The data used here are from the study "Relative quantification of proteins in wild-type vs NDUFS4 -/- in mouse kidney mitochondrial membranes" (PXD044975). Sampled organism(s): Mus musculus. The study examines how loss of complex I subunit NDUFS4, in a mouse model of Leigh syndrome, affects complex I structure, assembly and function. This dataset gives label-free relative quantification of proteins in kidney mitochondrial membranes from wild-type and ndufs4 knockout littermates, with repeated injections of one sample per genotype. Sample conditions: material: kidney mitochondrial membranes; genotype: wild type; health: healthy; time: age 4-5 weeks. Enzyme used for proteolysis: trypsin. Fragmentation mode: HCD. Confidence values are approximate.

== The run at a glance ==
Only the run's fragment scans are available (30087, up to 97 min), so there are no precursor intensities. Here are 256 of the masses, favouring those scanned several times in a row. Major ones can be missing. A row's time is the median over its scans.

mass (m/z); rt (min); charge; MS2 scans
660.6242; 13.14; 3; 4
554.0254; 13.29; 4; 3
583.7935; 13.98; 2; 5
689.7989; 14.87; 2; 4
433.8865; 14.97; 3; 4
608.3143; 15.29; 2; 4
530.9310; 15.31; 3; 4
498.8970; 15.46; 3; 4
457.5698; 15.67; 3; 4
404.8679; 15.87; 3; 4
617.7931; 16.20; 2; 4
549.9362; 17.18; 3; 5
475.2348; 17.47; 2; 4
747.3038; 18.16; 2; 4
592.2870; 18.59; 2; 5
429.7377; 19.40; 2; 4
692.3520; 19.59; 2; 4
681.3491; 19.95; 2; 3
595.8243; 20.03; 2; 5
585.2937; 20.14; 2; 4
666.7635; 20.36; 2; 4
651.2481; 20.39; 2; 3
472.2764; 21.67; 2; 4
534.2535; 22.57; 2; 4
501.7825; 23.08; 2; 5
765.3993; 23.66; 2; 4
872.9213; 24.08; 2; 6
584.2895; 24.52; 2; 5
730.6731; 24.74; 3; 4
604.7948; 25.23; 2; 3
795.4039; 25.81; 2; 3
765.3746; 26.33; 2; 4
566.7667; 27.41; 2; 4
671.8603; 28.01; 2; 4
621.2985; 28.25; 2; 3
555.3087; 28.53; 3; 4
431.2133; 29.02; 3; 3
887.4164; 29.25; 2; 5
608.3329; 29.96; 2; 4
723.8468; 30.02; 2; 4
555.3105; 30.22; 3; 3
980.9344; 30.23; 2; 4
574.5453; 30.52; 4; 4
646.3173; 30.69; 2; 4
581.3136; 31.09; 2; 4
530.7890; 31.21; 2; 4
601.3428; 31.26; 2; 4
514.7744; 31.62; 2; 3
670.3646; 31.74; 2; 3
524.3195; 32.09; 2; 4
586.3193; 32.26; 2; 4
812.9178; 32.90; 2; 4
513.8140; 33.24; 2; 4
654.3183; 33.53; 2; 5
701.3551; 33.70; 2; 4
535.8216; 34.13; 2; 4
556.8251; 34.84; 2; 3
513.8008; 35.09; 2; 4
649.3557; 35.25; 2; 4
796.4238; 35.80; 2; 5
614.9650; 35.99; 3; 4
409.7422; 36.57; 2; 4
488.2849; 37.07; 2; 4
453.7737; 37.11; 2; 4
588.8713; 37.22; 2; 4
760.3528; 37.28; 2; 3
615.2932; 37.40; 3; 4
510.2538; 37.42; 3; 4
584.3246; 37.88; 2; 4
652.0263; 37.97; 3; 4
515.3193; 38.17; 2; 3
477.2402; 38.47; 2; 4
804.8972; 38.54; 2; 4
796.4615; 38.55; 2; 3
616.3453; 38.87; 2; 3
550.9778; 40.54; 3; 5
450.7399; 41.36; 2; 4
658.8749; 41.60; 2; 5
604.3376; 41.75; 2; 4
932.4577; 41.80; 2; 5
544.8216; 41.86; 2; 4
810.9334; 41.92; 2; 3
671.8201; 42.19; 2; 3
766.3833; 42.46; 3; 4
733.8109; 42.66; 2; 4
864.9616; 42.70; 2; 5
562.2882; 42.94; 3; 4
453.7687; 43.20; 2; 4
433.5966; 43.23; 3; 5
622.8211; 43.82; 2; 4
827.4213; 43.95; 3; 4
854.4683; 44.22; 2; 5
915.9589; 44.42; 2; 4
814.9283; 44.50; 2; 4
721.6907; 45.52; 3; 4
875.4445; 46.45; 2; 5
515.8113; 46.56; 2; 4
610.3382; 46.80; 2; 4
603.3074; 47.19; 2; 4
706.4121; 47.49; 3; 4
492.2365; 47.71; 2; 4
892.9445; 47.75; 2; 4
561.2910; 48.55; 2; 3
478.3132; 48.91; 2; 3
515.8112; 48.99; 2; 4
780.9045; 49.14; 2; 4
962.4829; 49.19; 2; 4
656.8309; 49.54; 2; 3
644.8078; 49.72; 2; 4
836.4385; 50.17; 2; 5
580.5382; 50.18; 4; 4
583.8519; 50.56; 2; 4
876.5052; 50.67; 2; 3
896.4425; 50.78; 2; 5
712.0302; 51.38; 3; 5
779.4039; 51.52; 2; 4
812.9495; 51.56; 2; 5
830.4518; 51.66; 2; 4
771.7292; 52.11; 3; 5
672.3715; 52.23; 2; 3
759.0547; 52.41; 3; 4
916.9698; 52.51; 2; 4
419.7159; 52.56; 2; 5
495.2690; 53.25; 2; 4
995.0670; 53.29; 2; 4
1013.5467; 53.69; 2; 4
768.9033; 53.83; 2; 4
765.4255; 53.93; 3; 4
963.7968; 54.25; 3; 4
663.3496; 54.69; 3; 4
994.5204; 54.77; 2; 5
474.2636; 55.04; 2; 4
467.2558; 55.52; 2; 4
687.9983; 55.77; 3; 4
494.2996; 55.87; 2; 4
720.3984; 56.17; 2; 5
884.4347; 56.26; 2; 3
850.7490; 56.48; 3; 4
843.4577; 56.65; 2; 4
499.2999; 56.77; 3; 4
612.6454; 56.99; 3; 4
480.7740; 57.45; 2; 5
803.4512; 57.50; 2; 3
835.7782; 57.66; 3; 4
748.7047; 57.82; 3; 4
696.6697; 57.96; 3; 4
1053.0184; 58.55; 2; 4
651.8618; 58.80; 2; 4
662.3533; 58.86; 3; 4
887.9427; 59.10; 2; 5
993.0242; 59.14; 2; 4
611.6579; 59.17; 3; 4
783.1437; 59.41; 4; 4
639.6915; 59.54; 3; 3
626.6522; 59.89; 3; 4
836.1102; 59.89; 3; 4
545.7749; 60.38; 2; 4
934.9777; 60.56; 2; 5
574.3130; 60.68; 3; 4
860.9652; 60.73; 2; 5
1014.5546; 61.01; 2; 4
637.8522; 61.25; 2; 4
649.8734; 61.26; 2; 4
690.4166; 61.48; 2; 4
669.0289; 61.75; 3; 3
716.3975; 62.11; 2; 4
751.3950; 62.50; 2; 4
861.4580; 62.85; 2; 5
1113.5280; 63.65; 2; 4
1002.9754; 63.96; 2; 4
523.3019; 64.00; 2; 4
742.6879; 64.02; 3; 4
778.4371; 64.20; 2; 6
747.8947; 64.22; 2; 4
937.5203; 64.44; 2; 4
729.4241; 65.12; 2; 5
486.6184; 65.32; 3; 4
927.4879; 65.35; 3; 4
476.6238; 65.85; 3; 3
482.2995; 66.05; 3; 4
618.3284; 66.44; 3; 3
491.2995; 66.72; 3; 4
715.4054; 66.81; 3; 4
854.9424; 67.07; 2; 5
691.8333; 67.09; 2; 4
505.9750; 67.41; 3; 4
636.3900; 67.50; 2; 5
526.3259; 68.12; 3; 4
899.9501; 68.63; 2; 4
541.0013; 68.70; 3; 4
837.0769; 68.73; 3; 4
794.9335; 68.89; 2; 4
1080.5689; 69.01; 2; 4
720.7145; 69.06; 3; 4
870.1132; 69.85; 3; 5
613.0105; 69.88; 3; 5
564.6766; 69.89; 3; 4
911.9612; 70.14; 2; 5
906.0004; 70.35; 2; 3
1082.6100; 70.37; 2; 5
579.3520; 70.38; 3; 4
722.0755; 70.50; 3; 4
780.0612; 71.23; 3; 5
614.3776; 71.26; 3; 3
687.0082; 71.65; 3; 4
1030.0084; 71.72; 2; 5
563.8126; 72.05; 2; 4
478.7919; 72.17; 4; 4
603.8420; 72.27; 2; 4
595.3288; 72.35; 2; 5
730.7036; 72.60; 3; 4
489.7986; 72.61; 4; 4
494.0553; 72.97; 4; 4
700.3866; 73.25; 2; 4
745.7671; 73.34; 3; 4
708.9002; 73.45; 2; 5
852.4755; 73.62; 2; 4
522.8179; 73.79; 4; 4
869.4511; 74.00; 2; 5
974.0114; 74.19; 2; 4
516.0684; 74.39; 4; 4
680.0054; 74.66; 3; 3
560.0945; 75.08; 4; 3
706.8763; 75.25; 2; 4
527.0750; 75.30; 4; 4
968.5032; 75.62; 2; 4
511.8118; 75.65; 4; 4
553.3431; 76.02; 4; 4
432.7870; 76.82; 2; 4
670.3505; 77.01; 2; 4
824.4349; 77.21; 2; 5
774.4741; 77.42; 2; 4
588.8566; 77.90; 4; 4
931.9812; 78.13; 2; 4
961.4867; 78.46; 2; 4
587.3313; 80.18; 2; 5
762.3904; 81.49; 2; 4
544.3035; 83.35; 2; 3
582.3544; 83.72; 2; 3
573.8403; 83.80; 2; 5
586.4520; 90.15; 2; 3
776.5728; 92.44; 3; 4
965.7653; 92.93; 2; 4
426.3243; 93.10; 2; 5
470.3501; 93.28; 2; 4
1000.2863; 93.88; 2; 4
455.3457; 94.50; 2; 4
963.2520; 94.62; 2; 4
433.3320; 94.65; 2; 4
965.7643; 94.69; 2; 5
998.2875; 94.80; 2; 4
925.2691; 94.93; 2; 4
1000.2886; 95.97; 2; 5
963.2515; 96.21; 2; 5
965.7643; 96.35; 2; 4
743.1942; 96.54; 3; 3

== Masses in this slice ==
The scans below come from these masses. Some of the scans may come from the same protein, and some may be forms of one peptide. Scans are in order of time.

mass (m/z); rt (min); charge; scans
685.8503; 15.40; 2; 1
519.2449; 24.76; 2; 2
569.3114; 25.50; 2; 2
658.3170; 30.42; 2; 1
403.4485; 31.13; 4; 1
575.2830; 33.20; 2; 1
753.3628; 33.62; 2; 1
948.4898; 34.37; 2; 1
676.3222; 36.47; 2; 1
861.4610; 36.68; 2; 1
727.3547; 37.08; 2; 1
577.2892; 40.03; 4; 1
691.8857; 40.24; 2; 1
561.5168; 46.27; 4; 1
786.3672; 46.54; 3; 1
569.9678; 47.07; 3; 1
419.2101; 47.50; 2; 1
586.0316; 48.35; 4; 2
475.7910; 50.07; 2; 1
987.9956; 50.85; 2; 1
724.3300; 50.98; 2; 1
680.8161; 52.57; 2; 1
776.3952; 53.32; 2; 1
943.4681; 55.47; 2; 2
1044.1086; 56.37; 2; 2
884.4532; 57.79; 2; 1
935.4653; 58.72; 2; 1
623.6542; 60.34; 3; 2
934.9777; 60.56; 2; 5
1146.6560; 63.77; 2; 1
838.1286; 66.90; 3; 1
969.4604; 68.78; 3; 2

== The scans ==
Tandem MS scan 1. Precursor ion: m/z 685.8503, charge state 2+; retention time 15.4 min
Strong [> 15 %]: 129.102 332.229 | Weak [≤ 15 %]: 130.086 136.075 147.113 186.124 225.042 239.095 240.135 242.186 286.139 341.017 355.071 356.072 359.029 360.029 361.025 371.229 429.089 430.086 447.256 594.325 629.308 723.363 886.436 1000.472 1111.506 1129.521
Call: IKENYEFN[Deamidated]GKK
Certainty: 0.99
Protein: Long-chain fatty acid transport protein 2 (Slc27a2, O35488)
Assigned peaks:
y1-H2O: 129.102
y3: 332.229
y1: 147.113
y9: 1129.521
y4: 447.256
y1-NH3: 130.086
b2: 242.186
y10 2+: 629.308
y5: 594.325
y9-H2O: 1111.506
b3: 371.229
y7: 886.436
y8: 1000.472
immonium Y: 136.075
y6: 723.363

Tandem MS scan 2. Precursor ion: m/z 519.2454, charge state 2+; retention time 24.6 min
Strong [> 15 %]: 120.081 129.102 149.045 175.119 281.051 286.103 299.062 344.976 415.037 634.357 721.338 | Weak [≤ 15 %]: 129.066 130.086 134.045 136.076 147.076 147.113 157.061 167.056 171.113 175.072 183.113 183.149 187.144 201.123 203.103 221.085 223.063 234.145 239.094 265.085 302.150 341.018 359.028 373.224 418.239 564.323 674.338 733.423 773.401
Call: KTESIDVMD
Certainty: 0.65
Protein: NADH-ubiquinone oxidoreductase 75 kDa subunit, mitochondrial (Ndufs1, Q91VD9), if the peptide is right
Assigned peaks:
b6: 674.338
y1: 134.045
y2: 265.085
b7: 773.401

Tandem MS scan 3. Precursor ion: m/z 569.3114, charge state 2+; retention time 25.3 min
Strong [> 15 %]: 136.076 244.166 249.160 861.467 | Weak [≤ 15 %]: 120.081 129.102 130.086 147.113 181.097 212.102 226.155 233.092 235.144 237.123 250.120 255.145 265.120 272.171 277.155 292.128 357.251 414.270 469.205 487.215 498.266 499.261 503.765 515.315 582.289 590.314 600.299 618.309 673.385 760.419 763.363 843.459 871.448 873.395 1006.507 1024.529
Call: IYTSGTTGLPK
Certainty: 0.99
Protein: Long-chain fatty acid transport protein 2 (Slc27a2, O35488) (or a close relative)
Assigned peaks:
immonium Y: 136.076
a2: 249.160
y2: 244.166
y9: 861.467
b2: 277.155
y1-H2O: 129.102
y8: 760.419
y2-H2O: 226.155
y7: 673.385
y10-H2O 2+: 503.765
y4: 414.270
y10: 1024.529
y1: 147.113
int. YT: 265.120
int. YT-CO: 237.123
y3: 357.251
y1-NH3: 130.086
y5: 515.315
b8-H2O: 763.363
y9-H2O: 843.459

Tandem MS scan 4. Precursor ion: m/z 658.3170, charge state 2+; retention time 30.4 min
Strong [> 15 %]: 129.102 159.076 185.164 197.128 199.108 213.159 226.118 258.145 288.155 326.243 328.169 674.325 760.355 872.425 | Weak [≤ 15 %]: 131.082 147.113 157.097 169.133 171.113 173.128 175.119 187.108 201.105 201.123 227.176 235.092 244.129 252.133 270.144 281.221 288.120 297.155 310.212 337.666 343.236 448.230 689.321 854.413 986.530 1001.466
Call: GVSAEPTPESWR
Certainty: 0.99
Protein: Long-chain fatty acid transport protein 2 (Slc27a2, O35488)
Assigned peaks:
y7: 872.425
a2: 129.102
int. VSA: 258.145
b3-H2O: 226.118
y5: 674.325
b2: 157.097
b4-H2O: 297.155
b3: 244.129
y1: 175.119
int. SAE: 288.120
y8: 1001.466
y3: 448.230
y7-H2O: 854.413

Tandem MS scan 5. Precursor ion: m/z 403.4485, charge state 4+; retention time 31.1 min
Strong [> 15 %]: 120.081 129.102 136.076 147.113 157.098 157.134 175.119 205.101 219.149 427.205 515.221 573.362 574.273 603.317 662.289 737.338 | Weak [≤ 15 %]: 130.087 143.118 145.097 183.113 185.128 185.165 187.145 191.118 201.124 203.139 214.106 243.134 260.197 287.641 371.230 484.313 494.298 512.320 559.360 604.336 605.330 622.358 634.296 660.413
Call: IDRENFVYFHDR
Certainty: 0.70
Protein: Long-chain fatty acid transport protein 2 (Slc27a2, O35488), if the peptide is right
Assigned peaks:
immonium F: 120.081
immonium Y: 136.076
y1: 175.119
y3-H2O 2+: 205.101
y5: 737.338
y4: 574.273
int. DREN: 515.221
y3: 427.205
y3 2+: 214.106
a2: 201.124
y4 2+: 287.641

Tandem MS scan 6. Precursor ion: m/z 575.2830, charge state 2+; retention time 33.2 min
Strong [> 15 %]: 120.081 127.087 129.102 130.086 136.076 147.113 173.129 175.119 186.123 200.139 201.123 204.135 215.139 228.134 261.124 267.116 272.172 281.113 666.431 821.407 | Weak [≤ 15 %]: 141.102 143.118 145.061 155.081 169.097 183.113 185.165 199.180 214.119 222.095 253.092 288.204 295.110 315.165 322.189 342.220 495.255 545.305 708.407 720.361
Call: NSGDLLM[Oxidation]IDR
Certainty: 0.20
Other contenders: LGNSGAPSSSSGK with an M+1 precursor - 0.10
Protein: Long-chain fatty acid transport protein 2 (Slc27a2, O35488), if the peptide is right
Assigned peaks (best match):
y1: 175.119

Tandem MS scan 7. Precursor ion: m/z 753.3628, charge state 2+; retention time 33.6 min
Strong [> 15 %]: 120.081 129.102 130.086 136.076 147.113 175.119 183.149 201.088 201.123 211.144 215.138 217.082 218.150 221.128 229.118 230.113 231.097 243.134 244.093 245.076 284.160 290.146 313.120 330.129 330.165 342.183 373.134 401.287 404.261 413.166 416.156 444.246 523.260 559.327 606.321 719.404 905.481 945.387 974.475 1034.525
Call: DINEEWISDKTR
Certainty: 0.99
Protein: NADH-ubiquinone oxidoreductase 75 kDa subunit, mitochondrial (Ndufs1, Q91VD9)
Assigned peaks:
a2: 201.123
y1: 175.119
y7: 905.481
y5: 606.321
y6: 719.404
y3: 404.261
int. ISDK: 444.246
b2: 229.118
int. NEE: 373.134
y8: 1034.525

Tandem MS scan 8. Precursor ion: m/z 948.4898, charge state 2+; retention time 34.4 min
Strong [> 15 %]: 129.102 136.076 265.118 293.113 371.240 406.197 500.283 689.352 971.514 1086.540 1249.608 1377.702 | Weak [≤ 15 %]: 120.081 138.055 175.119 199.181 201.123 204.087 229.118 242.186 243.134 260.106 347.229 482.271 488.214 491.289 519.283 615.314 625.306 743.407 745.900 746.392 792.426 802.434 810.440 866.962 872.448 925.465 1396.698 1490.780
Call: YELIKYDVEKDEPVR
Certainty: 0.99
Protein: Long-chain fatty acid transport protein 2 (Slc27a2, O35488)
Assigned peaks:
b2: 293.113
b3: 406.197
y4: 500.283
y10: 1249.608
y3: 371.240
y11: 1377.702
a2: 265.118
y9: 1086.540
y8: 971.514
y11 2+: 689.352
immonium Y: 136.076
y1: 175.119
y6: 743.407
y7: 872.448
int. IK: 242.186
y13 2+: 802.434
y12 2+: 745.900
y5: 615.314
b6: 810.440
a4: 491.289
y4-H2O: 482.271
b4: 519.283
int. VE-CO: 201.123
b11: 1396.698
y12: 1490.780
int. EL: 243.134
b7: 925.465
b6-H2O: 792.426
y14 2+: 866.962
int. VE: 229.118
y10 2+: 625.306

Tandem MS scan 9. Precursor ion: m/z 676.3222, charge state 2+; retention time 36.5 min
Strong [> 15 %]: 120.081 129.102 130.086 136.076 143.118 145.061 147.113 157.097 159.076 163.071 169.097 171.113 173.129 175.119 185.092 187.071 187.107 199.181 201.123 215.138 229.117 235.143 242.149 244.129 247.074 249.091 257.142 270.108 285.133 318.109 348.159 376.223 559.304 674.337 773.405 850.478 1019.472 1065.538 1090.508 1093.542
Call: KTESIDVMDAVGS
Certainty: 0.99
Protein: NADH-ubiquinone oxidoreductase 75 kDa subunit, mitochondrial (Ndufs1, Q91VD9)
Assigned peaks:
y2-H2O: 145.061
b7: 773.405
b10: 1090.508
b9: 1019.472
y2: 163.071
b6: 674.337
y3-H2O: 244.129
int. MDA: 318.109
b5: 559.304

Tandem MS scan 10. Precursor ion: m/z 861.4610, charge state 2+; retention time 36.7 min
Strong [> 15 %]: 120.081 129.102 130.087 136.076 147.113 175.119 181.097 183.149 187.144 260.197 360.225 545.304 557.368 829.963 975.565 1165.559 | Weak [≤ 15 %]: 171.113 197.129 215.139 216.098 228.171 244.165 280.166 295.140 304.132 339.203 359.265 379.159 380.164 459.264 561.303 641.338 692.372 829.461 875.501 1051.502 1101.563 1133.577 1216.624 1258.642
Call: KVTLM[Oxidation]EEGFNPTVIK
Certainty: 0.99
Protein: Long-chain fatty acid transport protein 2 (Slc27a2, O35488)
Assigned peaks:
y1-H2O: 129.102
y2: 260.197
y1: 147.113
b10: 1165.559
y5: 557.368
y1-NH3: 130.087
immonium F: 120.081
prec-CH4SO 2+ iso1: 829.963
prec-CH4SO 2+: 829.461
y11-CH4SO: 1216.624
y8: 875.501
y3: 359.265
b2: 228.171
b10-CH4SO: 1101.563
b9: 1051.502
y10: 1133.577

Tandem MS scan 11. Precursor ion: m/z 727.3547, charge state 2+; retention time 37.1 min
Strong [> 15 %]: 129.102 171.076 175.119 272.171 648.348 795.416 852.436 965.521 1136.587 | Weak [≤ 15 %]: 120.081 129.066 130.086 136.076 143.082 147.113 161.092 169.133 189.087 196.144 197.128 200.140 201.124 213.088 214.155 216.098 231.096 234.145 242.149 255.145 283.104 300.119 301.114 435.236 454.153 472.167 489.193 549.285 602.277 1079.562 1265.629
Call: STEGNIGFVNYPR
Certainty: 0.99
Protein: Long-chain fatty acid transport protein 2 (Slc27a2, O35488)
Assigned peaks:
y7: 852.436
y2: 272.171
b2-H2O: 171.076
y8: 965.521
y5: 648.348
y1: 175.119
y6: 795.416
y10: 1136.587
immonium F: 120.081
int. EGN-H2O: 283.104
immonium Y: 136.076
y2-NH3: 255.145
int. EGN: 301.114
b5-NH3: 472.167
b3-H2O: 300.119
b2: 189.087
a2: 161.092
y3: 435.236
y9: 1079.562
b5: 489.193
b6: 602.277
y11: 1265.629
int. TE: 231.096
int. TE-H2O: 213.088

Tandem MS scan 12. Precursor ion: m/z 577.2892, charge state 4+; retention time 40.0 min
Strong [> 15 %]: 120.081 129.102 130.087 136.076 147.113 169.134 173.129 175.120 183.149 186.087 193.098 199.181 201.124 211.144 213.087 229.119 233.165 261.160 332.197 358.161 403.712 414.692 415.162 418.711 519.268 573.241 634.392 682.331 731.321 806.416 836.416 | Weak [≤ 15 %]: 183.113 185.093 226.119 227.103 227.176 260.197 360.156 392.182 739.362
Call: GHHGDVGAPMADVILPGAAYTEK
Certainty: 0.90
Protein: NADH-ubiquinone oxidoreductase 75 kDa subunit, mitochondrial (Ndufs1, Q91VD9)
Assigned peaks:
immonium Y: 136.076
y1-H2O: 129.102
y8: 836.416
int. PMAD: 415.162
y8 2+: 418.711
b8: 731.321
y1: 147.113
b12 2+: 573.241
y1-NH3: 130.087
b9 2+: 414.692
int. GAP: 226.119
y7: 739.362

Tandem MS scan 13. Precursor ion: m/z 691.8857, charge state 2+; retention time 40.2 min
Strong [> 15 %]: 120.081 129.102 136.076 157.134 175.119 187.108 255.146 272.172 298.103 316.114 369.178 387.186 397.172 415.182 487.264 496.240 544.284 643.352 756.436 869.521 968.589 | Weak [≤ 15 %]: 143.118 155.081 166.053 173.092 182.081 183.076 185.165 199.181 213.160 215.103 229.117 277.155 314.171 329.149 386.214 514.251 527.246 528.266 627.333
Call: EADVVLLVGTNPR
Certainty: 0.99
Protein: NADH-ubiquinone oxidoreductase 75 kDa subunit, mitochondrial (Ndufs1, Q91VD9)
Assigned peaks:
y5: 544.284
y8: 869.521
y6: 643.352
y7: 756.436
y9: 968.589
b3: 316.114
b3-H2O: 298.103
y2: 272.172
b4: 415.182
b4-H2O: 397.172
y2-NH3: 255.146
y1: 175.119
a4: 387.186
int. DV-CO: 187.108
y4: 487.264
b5-H2O: 496.240
b5: 514.251
int. DVV: 314.171
b2-H2O: 183.076
y3: 386.214
a2: 173.092
b6: 627.333
int. DV: 215.103
int. VL-CO: 185.165
int. VL: 213.160

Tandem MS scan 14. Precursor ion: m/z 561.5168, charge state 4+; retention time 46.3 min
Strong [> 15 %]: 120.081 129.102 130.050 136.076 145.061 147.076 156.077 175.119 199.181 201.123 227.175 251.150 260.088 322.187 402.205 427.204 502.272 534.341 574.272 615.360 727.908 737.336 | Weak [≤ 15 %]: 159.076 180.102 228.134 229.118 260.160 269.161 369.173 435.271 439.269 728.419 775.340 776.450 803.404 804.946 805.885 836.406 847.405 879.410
Call: SGDLLM[Oxidation]IDRENFVYFHDR
Certainty: 0.99
Protein: Long-chain fatty acid transport protein 2 (Slc27a2, O35488)
Assigned peaks:
immonium F: 120.081
y1: 175.119
y5: 737.336
b3: 260.088
immonium Y: 136.076
int. DL-CO: 201.123
b2: 145.061
y4: 574.272
y3: 427.204
int. LL-CO: 199.181
int. LL: 227.175
y13-CH4SO 2+: 847.405
int. DL: 229.118
y12 2+: 805.885
y6: 836.406
y13 2+: 879.410
y5 2+: 369.173

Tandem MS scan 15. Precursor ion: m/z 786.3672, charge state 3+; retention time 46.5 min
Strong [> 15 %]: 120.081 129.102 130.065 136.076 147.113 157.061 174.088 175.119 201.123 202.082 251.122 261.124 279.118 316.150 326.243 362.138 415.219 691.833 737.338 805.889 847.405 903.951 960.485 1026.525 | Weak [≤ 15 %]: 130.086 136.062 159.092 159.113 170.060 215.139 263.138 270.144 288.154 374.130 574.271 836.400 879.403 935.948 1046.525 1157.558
Relative to scan 14, the neutral mass is about 114.04 Da heavier. The peaks in common include scan 14's y1, y4, y5, y6, y12 2+ and y13 2+. Shifted by that mass: scan 14's b3 to 374.130 (b4 here).
Call: NSGDLLM[Oxidation]IDRENFVYFHDR
Certainty: 0.99
Protein: Long-chain fatty acid transport protein 2 (Slc27a2, O35488)
Assigned peaks:
y1: 175.119
immonium Y: 136.076
immonium F: 120.081
y5: 737.338
b2: 202.082
y10 2+: 691.833
y13-CH4SO 2+: 847.405
a2: 174.088
y14-CH4SO 2+: 903.951
y12 2+: 805.889
y13 2+: 879.403
b4: 374.130
y14 2+: 935.948
y6: 836.400
y4: 574.271

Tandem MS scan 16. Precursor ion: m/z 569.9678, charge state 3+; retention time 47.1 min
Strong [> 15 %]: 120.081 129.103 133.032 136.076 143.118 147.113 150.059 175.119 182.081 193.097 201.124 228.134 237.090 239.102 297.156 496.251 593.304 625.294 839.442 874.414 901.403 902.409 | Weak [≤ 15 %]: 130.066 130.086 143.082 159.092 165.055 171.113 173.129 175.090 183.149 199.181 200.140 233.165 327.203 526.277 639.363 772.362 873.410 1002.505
Call: LFQHIAEYLPSYAR
Certainty: 0.99
Protein: Long-chain fatty acid transport protein 2 (Slc27a2, O35488)
Assigned peaks:
y5: 593.304
immonium Y: 136.076
immonium F: 120.081
y4: 496.251
y1: 175.119
y5 2+: 297.156
b7: 839.442
b5: 639.363
b4: 526.277
a2: 233.165
b8: 1002.505

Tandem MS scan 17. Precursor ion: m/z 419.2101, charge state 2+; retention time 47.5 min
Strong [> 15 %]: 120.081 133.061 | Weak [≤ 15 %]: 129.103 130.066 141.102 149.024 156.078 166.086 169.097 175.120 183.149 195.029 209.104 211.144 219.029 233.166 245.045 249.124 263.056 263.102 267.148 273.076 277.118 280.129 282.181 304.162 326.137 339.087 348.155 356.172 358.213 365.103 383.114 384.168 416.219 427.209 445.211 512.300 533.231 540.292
Call: FEAPLFN
Certainty: 0.95
Protein: NADH-ubiquinone oxidoreductase 75 kDa subunit, mitochondrial (Ndufs1, Q91VD9)
Assigned peaks:
immonium F: 120.081
y1: 133.061
int. PL-CO: 183.149
int. PL: 211.144
b2: 277.118
b3: 348.155
y2-NH3: 263.102
a2: 249.124
y2: 280.129
int. PLF: 358.213
int. APL: 282.181
int. AP: 169.097
int. AP-CO: 141.102
b4: 445.211

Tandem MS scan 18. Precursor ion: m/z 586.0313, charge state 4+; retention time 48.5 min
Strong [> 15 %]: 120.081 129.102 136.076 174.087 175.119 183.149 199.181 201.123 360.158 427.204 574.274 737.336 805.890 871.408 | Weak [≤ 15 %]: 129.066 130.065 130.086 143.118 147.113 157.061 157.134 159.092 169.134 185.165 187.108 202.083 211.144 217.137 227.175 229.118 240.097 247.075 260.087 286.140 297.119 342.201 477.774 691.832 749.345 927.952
Relative to scan 15, the neutral mass is about 15.98 Da lighter. The peaks in common include that scan's b2, y1, y4, y5, y10 2+ and y12 2+. Shifted by that mass, divided by the ion's charge: that scan's y13 2+ to 871.408, y14 2+ to 927.952.
Call: NSGDLLMIDRENFVYFHDR
Certainty: 0.99
Protein: Long-chain fatty acid transport protein 2 (Slc27a2, O35488)
Assigned peaks:
immonium F: 120.081
y1: 175.119
immonium Y: 136.076
y5: 737.336
int. DL-CO: 201.123
y13 2+: 871.408
y12 2+: 805.890
y4: 574.274
int. MID: 360.158
a2: 174.087
y3: 427.204
int. LL-CO: 199.181
int. GDL: 286.140
int. SGD: 260.087
y14 2+: 927.952
b2: 202.083
int. DL: 229.118
int. LL: 227.175
y10 2+: 691.832
y11 2+: 749.345
int. DLL: 342.201

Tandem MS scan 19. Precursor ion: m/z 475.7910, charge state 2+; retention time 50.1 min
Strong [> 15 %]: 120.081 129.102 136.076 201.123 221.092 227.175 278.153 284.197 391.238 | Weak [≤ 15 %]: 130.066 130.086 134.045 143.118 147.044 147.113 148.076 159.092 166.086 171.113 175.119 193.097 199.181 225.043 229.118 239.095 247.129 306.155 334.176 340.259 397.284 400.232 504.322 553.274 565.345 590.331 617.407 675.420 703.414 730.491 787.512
Call: YGLLILMK
Certainty: 0.98
Protein: Cytochrome P450 2E1 (Cyp2e1, Q05421)
Assigned peaks:
immonium Y: 136.076
y1-H2O: 129.102
int. GLL: 284.197
int. LL: 227.175
y2: 278.153
b2: 221.092
y3: 391.238
y1: 147.113
y7: 787.512
int. GLLI: 397.284
int. LL-CO: 199.181
int. LLI: 340.259
y4: 504.322
int. GL-CO: 143.118
y1-NH3: 130.086
y5: 617.407
a2: 193.097
int. GL: 171.113
b3: 334.176
y6: 730.491

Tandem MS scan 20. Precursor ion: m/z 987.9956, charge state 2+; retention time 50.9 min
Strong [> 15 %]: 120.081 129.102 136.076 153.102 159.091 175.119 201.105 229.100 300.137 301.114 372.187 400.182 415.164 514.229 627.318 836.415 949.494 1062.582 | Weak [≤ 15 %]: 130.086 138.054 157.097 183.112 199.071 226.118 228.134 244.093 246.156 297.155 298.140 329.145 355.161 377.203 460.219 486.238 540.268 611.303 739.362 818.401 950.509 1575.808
Call: GDVGAPMADVILPGAAYTEK
Certainty: 0.90
Protein: NADH-ubiquinone oxidoreductase 75 kDa subunit, mitochondrial (Ndufs1, Q91VD9)
Assigned peaks:
y8: 836.415
int. PMAD: 415.164
immonium Y: 136.076
y9: 949.494
int. PMADV: 514.229
int. APM: 300.137
int. PMADVI: 627.318
y1-H2O: 129.102
y10: 1062.582
a5: 372.187
b5: 400.182
y3: 377.203
int. GAP: 226.118
y4: 540.268
int. PGAA: 297.155
int. PGAAY: 460.219
b4: 329.145
y7: 739.362
int. VGA: 228.134
y5: 611.303
y8-H2O: 818.401
y15: 1575.808
y1-NH3: 130.086

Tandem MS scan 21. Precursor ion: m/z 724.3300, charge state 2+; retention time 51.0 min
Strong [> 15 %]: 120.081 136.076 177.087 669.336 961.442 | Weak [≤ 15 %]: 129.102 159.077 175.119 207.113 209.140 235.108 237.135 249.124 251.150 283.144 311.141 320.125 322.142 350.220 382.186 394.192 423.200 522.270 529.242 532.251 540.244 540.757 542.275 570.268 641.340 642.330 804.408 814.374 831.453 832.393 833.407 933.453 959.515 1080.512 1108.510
Call: FGDIHVYEFYAS
Certainty: 0.99
Protein: Long-chain fatty acid transport protein 2 (Slc27a2, O35488)
Assigned peaks:
immonium Y: 136.076
immonium F: 120.081
b8: 961.442
b6: 669.336
y2: 177.087
b9: 1108.510
int. YA: 235.108
y2-H2O: 159.077
int. YA-CO: 207.113
b5: 570.268
int. FY-CO: 283.144
b7: 832.393
int. HV: 237.135
a6: 641.340
int. FY: 311.141
a5: 542.275
int. IH: 251.150
a9: 1080.512
b3: 320.125
y3-H2O: 322.142
a8: 933.453
int. HVYE: 529.242
int. GDIH: 423.200
int. HV-CO: 209.140
int. IHV: 350.220
a7: 804.408

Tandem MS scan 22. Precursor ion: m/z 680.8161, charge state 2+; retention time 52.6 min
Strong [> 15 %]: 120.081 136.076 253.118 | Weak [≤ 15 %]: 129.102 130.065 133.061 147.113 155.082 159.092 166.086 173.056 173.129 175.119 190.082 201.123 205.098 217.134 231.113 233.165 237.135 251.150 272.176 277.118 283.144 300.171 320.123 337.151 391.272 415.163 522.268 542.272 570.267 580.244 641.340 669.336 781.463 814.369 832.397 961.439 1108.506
Relative to scan 21, the neutral mass is about 87.03 Da lighter. Recurring here: that scan's b3, b5, b6, b7, b8 and b9.
Call: FGDIHVYEFYA
Certainty: 0.99
Protein: Long-chain fatty acid transport protein 2 (Slc27a2, O35488)
Assigned peaks:
immonium Y: 136.076
immonium F: 120.081
y2: 253.118
b8: 961.439
b6: 669.336
b5: 570.267
int. EF: 277.118
b3: 320.123
b9: 1108.506
a5: 542.272
a6: 641.340
int. HV: 237.135
b7: 832.397
int. GD: 173.056
b2: 205.098
int. IH: 251.150

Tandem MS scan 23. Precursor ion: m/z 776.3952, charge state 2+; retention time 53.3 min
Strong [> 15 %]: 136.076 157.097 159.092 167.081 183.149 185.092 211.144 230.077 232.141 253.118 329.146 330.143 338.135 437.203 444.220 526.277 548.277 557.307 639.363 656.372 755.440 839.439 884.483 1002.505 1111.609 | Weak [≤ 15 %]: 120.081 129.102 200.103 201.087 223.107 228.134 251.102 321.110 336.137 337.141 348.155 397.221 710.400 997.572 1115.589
Against scan 16, this peptide measures about 156.11 Da lighter. The peaks in common include scan 16's b4, b5, b7 and b8. Moved by the same mass: that scan's y5 to 437.203 (y4 here).
Call: LFQHIAEYLPSYA
Certainty: 0.99
Protein: Long-chain fatty acid transport protein 2 (Slc27a2, O35488)
Assigned peaks:
immonium Y: 136.076
y4: 437.203
y2: 253.118
b8: 1002.505
int. PSY-H2O: 330.143
b7: 839.439
b5: 639.363
b4: 526.277
b9: 1115.589
immonium F: 120.081
b6: 710.400
int. PSY: 348.155

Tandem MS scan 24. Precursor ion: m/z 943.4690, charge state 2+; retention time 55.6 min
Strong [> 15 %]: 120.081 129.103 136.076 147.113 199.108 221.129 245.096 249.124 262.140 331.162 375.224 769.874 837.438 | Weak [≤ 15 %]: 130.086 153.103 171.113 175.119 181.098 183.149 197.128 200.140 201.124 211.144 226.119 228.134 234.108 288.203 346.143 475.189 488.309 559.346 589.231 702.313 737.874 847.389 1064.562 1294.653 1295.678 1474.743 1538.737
Call: TFVPM[Oxidation]TENIYN[Deamidated]AIIDK
Certainty: 0.95
Protein: Long-chain fatty acid transport protein 2 (Slc27a2, O35488)
Assigned peaks:
a2: 221.129
b2: 249.124
int. PM[Oxidation]: 245.096
y2: 262.140
immonium F: 120.081
y3: 375.224
immonium Y: 136.076
y13 2+: 769.874
y1-H2O: 129.103
y1: 147.113
y7: 837.438
y5: 559.346
y13-CH4SO 2+: 737.874
y1-NH3: 130.086
y11: 1294.653
int. PM[Oxidation]TENI: 702.313
int. PM[Oxidation]T: 346.143
y4: 488.309
y13-CH4SO: 1474.743
int. NI-CO: 200.140
int. VP: 197.128
int. NI: 228.134
y9: 1064.562
int. PM[Oxidation]TE: 475.189
y13: 1538.737
int. PM[Oxidation]TEN: 589.231

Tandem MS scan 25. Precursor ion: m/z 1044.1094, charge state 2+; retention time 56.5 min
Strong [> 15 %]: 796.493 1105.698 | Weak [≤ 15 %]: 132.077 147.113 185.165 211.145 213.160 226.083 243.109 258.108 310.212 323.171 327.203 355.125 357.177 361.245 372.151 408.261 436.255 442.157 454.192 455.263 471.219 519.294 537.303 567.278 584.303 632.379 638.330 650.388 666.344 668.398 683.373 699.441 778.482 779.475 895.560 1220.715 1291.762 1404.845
Call: LVNQEVLADPLVPPQLTIK
Certainty: 0.99
Protein: NADH-ubiquinone oxidoreductase 75 kDa subunit, mitochondrial (Ndufs1, Q91VD9)
Assigned peaks:
y7: 796.493
y10: 1105.698
int. NQ: 243.109
int. NQE: 372.151
b5: 584.303
int. VNQE: 471.219
int. PPQL: 436.255
int. PPQLT: 537.303
int. PPQLTI: 650.388
y7-H2O: 778.482
b5-NH3: 567.278
int. PLVPPQ: 632.379
y6: 699.441
int. PPQ: 323.171
b2: 213.160
b6: 683.373
a2: 185.165
y8: 895.560
int. PLV: 310.212
int. QEV: 357.177
y11: 1220.715
int. QE: 258.108
int. PL: 211.145
b6-NH3: 666.344
y13: 1404.845
y3: 361.245
b4: 455.263
y1: 147.113
y12: 1291.762
b3: 327.203

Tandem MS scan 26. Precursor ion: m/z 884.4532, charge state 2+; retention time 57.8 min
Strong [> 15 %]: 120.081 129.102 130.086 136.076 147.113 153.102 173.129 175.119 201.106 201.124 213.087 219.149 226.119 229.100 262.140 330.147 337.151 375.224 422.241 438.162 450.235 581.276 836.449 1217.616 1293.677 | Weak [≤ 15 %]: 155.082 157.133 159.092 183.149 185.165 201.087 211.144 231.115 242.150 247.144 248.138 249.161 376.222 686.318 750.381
Against scan 24, this peptide measures about 118.03 Da lighter. Recurring here: scan 24's y1, y2 and y3.
Call: FVPMTENIYNAIIDK
Certainty: 0.90
Protein: Long-chain fatty acid transport protein 2 (Slc27a2, O35488)
Assigned peaks:
immonium F: 120.081
y1-H2O: 129.102
immonium Y: 136.076
a2: 219.149
y1: 147.113
y7: 836.449
y3: 375.224
y2: 262.140
y11: 1293.677
int. PMT: 330.147
y1-NH3: 130.086
b2: 247.144
int. PMTENI: 686.318

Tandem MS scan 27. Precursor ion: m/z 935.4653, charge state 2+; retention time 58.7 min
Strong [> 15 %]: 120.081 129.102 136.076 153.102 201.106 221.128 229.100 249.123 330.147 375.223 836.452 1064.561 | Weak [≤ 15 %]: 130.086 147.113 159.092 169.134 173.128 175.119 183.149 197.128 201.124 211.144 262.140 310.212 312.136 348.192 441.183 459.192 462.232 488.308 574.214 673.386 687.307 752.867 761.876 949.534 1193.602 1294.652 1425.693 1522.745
Compared with scan 24, this peptide measures about 16.01 Da lighter. Recurring here: that scan's b2, y1, y2, y3, y4, y9 and y11. Moved by the same mass, divided by the ion's charge: that scan's y13 to 1522.745, y13 2+ to 761.876.
Call: TFVPMTEN[Deamidated]IYNAIIDK
Certainty: 0.99
Protein: Long-chain fatty acid transport protein 2 (Slc27a2, O35488)
Assigned peaks:
a2: 221.128
b2: 249.123
int. PM-CO: 201.106
int. PM: 229.100
immonium F: 120.081
y9: 1064.561
y1-H2O: 129.102
y7: 836.452
y3: 375.223
immonium Y: 136.076
int. PMT: 330.147
y2: 262.140
y11: 1294.652
y1: 147.113
y13 2+: 761.876
y13: 1522.745
y8: 949.534
int. PMTE: 459.192
y1-NH3: 130.086
int. PMT-H2O: 312.136
int. PMTEN[Deamidated]: 574.214
int. VP: 197.128
y4: 488.308
int. IYNA: 462.232
y10: 1193.602
y12: 1425.693
y13-H2O 2+: 752.867
b3: 348.192
y6: 673.386
int. VP-CO: 169.134

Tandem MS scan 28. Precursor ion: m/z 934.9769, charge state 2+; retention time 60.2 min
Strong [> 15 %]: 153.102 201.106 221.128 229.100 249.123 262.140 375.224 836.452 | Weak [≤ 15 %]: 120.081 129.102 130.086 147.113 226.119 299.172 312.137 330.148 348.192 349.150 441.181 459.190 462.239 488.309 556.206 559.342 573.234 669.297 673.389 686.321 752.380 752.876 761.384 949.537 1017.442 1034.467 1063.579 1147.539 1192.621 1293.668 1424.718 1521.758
Compared with scan 27, the neutral mass is about 0.98 Da lighter. The peaks in common include scan 27's b3, y1, y2, y3, y4, y6, y7 and y8. Shifted by that mass: scan 27's y9 to 1063.579, y10 to 1192.621, y11 to 1293.668, y12 to 1424.718, y13 to 1521.758.
Call: TFVPMTENIYNAIIDK
Certainty: 0.99
Protein: Long-chain fatty acid transport protein 2 (Slc27a2, O35488)
Assigned peaks:
a2: 221.128
b2: 249.123
int. PM-CO: 201.106
y7: 836.452
y2: 262.140
y3: 375.224
int. PM: 229.100
y13: 1521.758
y13 2+: 761.384
int. PMT: 330.148
y11: 1293.668
y1: 147.113
y6: 673.389
int. PMTENI: 686.321
y4: 488.309
int. PMTE: 459.190
y9: 1063.579
int. PMTEN: 573.234
immonium F: 120.081
b3: 348.192
y5: 559.342
y1-H2O: 129.102
int. PMT-H2O: 312.137
y10: 1192.621
y1-NH3: 130.086
y8: 949.537
y13-NH3 2+: 752.876
y13-H2O 2+: 752.380
y12: 1424.718
int. YNA: 349.150
int. NAI: 299.172

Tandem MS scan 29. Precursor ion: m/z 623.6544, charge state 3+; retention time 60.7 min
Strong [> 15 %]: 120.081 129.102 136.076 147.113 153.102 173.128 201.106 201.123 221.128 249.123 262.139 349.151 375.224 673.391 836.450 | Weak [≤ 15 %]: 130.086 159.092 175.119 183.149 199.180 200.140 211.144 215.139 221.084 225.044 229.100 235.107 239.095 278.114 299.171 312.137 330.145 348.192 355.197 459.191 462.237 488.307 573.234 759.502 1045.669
Same neutral mass as scan 28, in a different charge state and at about the same time. Recurring here: that scan's b2, b3, y1, y2, y3, y4, y6 and y7.
Call: TFVPMTENIYNAIIDK
Certainty: 0.99
Protein: Long-chain fatty acid transport protein 2 (Slc27a2, O35488)
Assigned peaks:
a2: 221.128
b2: 249.123
immonium F: 120.081
immonium Y: 136.076
y1-H2O: 129.102
y7: 836.450
y3: 375.224
int. YNA: 349.151
y1: 147.113
y2: 262.139
int. PM-CO: 201.106
y6: 673.391
int. PMT-H2O: 312.137
int. YN: 278.114
y1-NH3: 130.086
int. NAI: 299.171
int. PM: 229.100
int. PMTEN: 573.234
int. IYNA: 462.237
int. PMTE: 459.191
int. PMT: 330.145
y4: 488.307
b3: 348.192

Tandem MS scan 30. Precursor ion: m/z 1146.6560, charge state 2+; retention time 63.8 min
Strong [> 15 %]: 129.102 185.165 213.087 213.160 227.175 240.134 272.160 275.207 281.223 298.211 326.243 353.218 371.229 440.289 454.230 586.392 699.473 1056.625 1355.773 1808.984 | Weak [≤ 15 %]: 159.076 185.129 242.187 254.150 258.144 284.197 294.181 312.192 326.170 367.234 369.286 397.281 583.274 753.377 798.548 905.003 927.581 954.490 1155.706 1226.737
Call: VLLASPDLQEAVEEVLPTLKK
Certainty: 0.99
Protein: Long-chain fatty acid transport protein 2 (Slc27a2, O35488)
Assigned peaks:
b2: 213.160
y5: 586.392
a2: 185.165
b3: 326.243
y6: 699.473
int. LAS: 272.160
int. PDLQ: 454.230
y1-H2O: 129.102
int. PTLK: 440.289
y16: 1808.984
int. PD: 213.087
int. LL: 227.175
y12: 1355.773
y2: 275.207
int. LLA: 298.211
y9: 1056.625
int. LAS-H2O: 254.150
int. LK: 242.187
int. PDL: 326.170
int. LA: 185.129
y8: 927.581
int. AS: 159.076
y11: 1226.737
int. LPT-H2O: 294.181
y10: 1155.706
int. LPT: 312.192
int. PDLQE: 583.274
b4: 397.281
y16 2+: 905.003
y7: 798.548
a4: 369.286

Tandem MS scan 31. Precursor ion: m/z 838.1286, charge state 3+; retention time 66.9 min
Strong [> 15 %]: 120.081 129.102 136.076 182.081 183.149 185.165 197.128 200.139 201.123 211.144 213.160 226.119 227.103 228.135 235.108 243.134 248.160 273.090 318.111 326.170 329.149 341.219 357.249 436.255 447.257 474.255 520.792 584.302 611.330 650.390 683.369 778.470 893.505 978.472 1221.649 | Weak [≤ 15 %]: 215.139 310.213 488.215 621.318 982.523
Compared with scan 25, the neutral mass is about 425.16 Da heavier. The peaks in common include scan 25's b2, b5 and b6. Moved by the same mass: scan 25's y7 to 1221.649 (y10 here).
Call: LVNQEVLADPLVPPQLTIKDFY
Certainty: 0.90
Protein: NADH-ubiquinone oxidoreductase 75 kDa subunit, mitochondrial (Ndufs1, Q91VD9)
Assigned peaks:
immonium F: 120.081
y10 2+: 611.330
immonium Y: 136.076
y10: 1221.649
y2: 329.149
a2: 185.165
b6: 683.369
b5: 584.302
y1: 182.081
int. PPQLTI: 650.390
b2: 213.160
int. PPQL: 436.255
int. DPL: 326.170
int. PLV: 310.213
b9: 982.523

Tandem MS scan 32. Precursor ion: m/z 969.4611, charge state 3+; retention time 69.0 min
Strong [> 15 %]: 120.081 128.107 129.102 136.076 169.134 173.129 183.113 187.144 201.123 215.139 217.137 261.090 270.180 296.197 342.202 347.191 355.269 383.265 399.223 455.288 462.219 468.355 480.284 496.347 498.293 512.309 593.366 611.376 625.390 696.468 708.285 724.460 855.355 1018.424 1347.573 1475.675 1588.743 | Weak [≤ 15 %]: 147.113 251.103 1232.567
Call: VTLMEEGFNPTVIKDTLYFMDDAEK
Certainty: 0.90
Protein: Long-chain fatty acid transport protein 2 (Slc27a2, O35488)
Assigned peaks:
b3-H2O: 296.197
b2-H2O: 183.113
a2: 173.129
y1-H2O: 129.102
b2: 201.123
immonium F: 120.081
y7: 855.355
y6: 708.285
y4: 462.219
y3: 347.191
y8: 1018.424
immonium Y: 136.076
y11: 1347.573
y13: 1588.743
y12: 1475.675
y1: 147.113

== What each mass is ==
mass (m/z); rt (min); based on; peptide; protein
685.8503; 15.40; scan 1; IKENYEFN[Deamidated]GKK; Slc27a2
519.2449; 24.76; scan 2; KTESIDVMD (uncertain); Ndufs1, if the peptide is right
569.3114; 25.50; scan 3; IYTSGTTGLPK; Slc27a2 (or a close relative)
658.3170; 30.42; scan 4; GVSAEPTPESWR; Slc27a2
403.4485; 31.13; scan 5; IDRENFVYFHDR (uncertain); Slc27a2, if the peptide is right
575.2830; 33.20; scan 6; NSGDLLM[Oxidation]IDR (only a guess); Slc27a2, if the peptide is right
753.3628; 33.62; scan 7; DINEEWISDKTR; Ndufs1
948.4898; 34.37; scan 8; YELIKYDVEKDEPVR; Slc27a2
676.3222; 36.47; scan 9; KTESIDVMDAVGS; Ndufs1
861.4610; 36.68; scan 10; KVTLM[Oxidation]EEGFNPTVIK; Slc27a2
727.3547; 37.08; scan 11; STEGNIGFVNYPR; Slc27a2
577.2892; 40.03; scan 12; GHHGDVGAPMADVILPGAAYTEK; Ndufs1
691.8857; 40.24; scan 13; EADVVLLVGTNPR; Ndufs1
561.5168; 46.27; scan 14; SGDLLM[Oxidation]IDRENFVYFHDR; Slc27a2
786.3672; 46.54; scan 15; NSGDLLM[Oxidation]IDRENFVYFHDR; Slc27a2
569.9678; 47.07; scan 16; LFQHIAEYLPSYAR; Slc27a2
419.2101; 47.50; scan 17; FEAPLFN; Ndufs1
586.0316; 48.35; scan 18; NSGDLLMIDRENFVYFHDR; Slc27a2
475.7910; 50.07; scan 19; YGLLILMK; Cyp2e1
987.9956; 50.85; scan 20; GDVGAPMADVILPGAAYTEK; Ndufs1
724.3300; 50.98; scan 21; FGDIHVYEFYAS; Slc27a2
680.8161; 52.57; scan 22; FGDIHVYEFYA; Slc27a2
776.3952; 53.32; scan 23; LFQHIAEYLPSYA; Slc27a2
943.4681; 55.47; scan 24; TFVPM[Oxidation]TENIYN[Deamidated]AIIDK; Slc27a2
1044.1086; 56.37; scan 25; LVNQEVLADPLVPPQLTIK; Ndufs1
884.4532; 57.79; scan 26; FVPMTENIYNAIIDK; Slc27a2
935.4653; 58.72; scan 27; TFVPMTEN[Deamidated]IYNAIIDK; Slc27a2
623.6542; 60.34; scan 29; TFVPMTENIYNAIIDK; Slc27a2
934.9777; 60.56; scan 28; TFVPMTENIYNAIIDK; Slc27a2
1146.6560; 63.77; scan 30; VLLASPDLQEAVEEVLPTLKK; Slc27a2
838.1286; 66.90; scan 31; LVNQEVLADPLVPPQLTIKDFY; Ndufs1
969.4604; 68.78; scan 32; VTLMEEGFNPTVIKDTLYFMDDAEK; Slc27a2

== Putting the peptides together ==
- Scans 1, 3, 4, 8, 10, 11, 14, 15, 16, 18, 21, 22, 23, 24, 26, 27, 28, 29, 30 and 32: 16 peptides of Long-chain fatty acid transport protein 2 (Slc27a2, O35488). These scans cover residues 154-174, 200-211, 223-233, 353-376, 394-408, 462-480, 531-555 and 575-616 of its 620 residues. 1 of the peptides could also come from a close relative. Scans 5 and 6 may belong here too.
- Scans 7, 9, 12, 13, 17, 20, 25 and 31: 8 peptides of NADH-ubiquinone oxidoreductase 75 kDa subunit, mitochondrial (Ndufs1, Q91VD9). These scans cover residues 247-259, 280-291, 396-415, 570-592 and 674-695 of its 727 residues. Scan 2 may belong here too.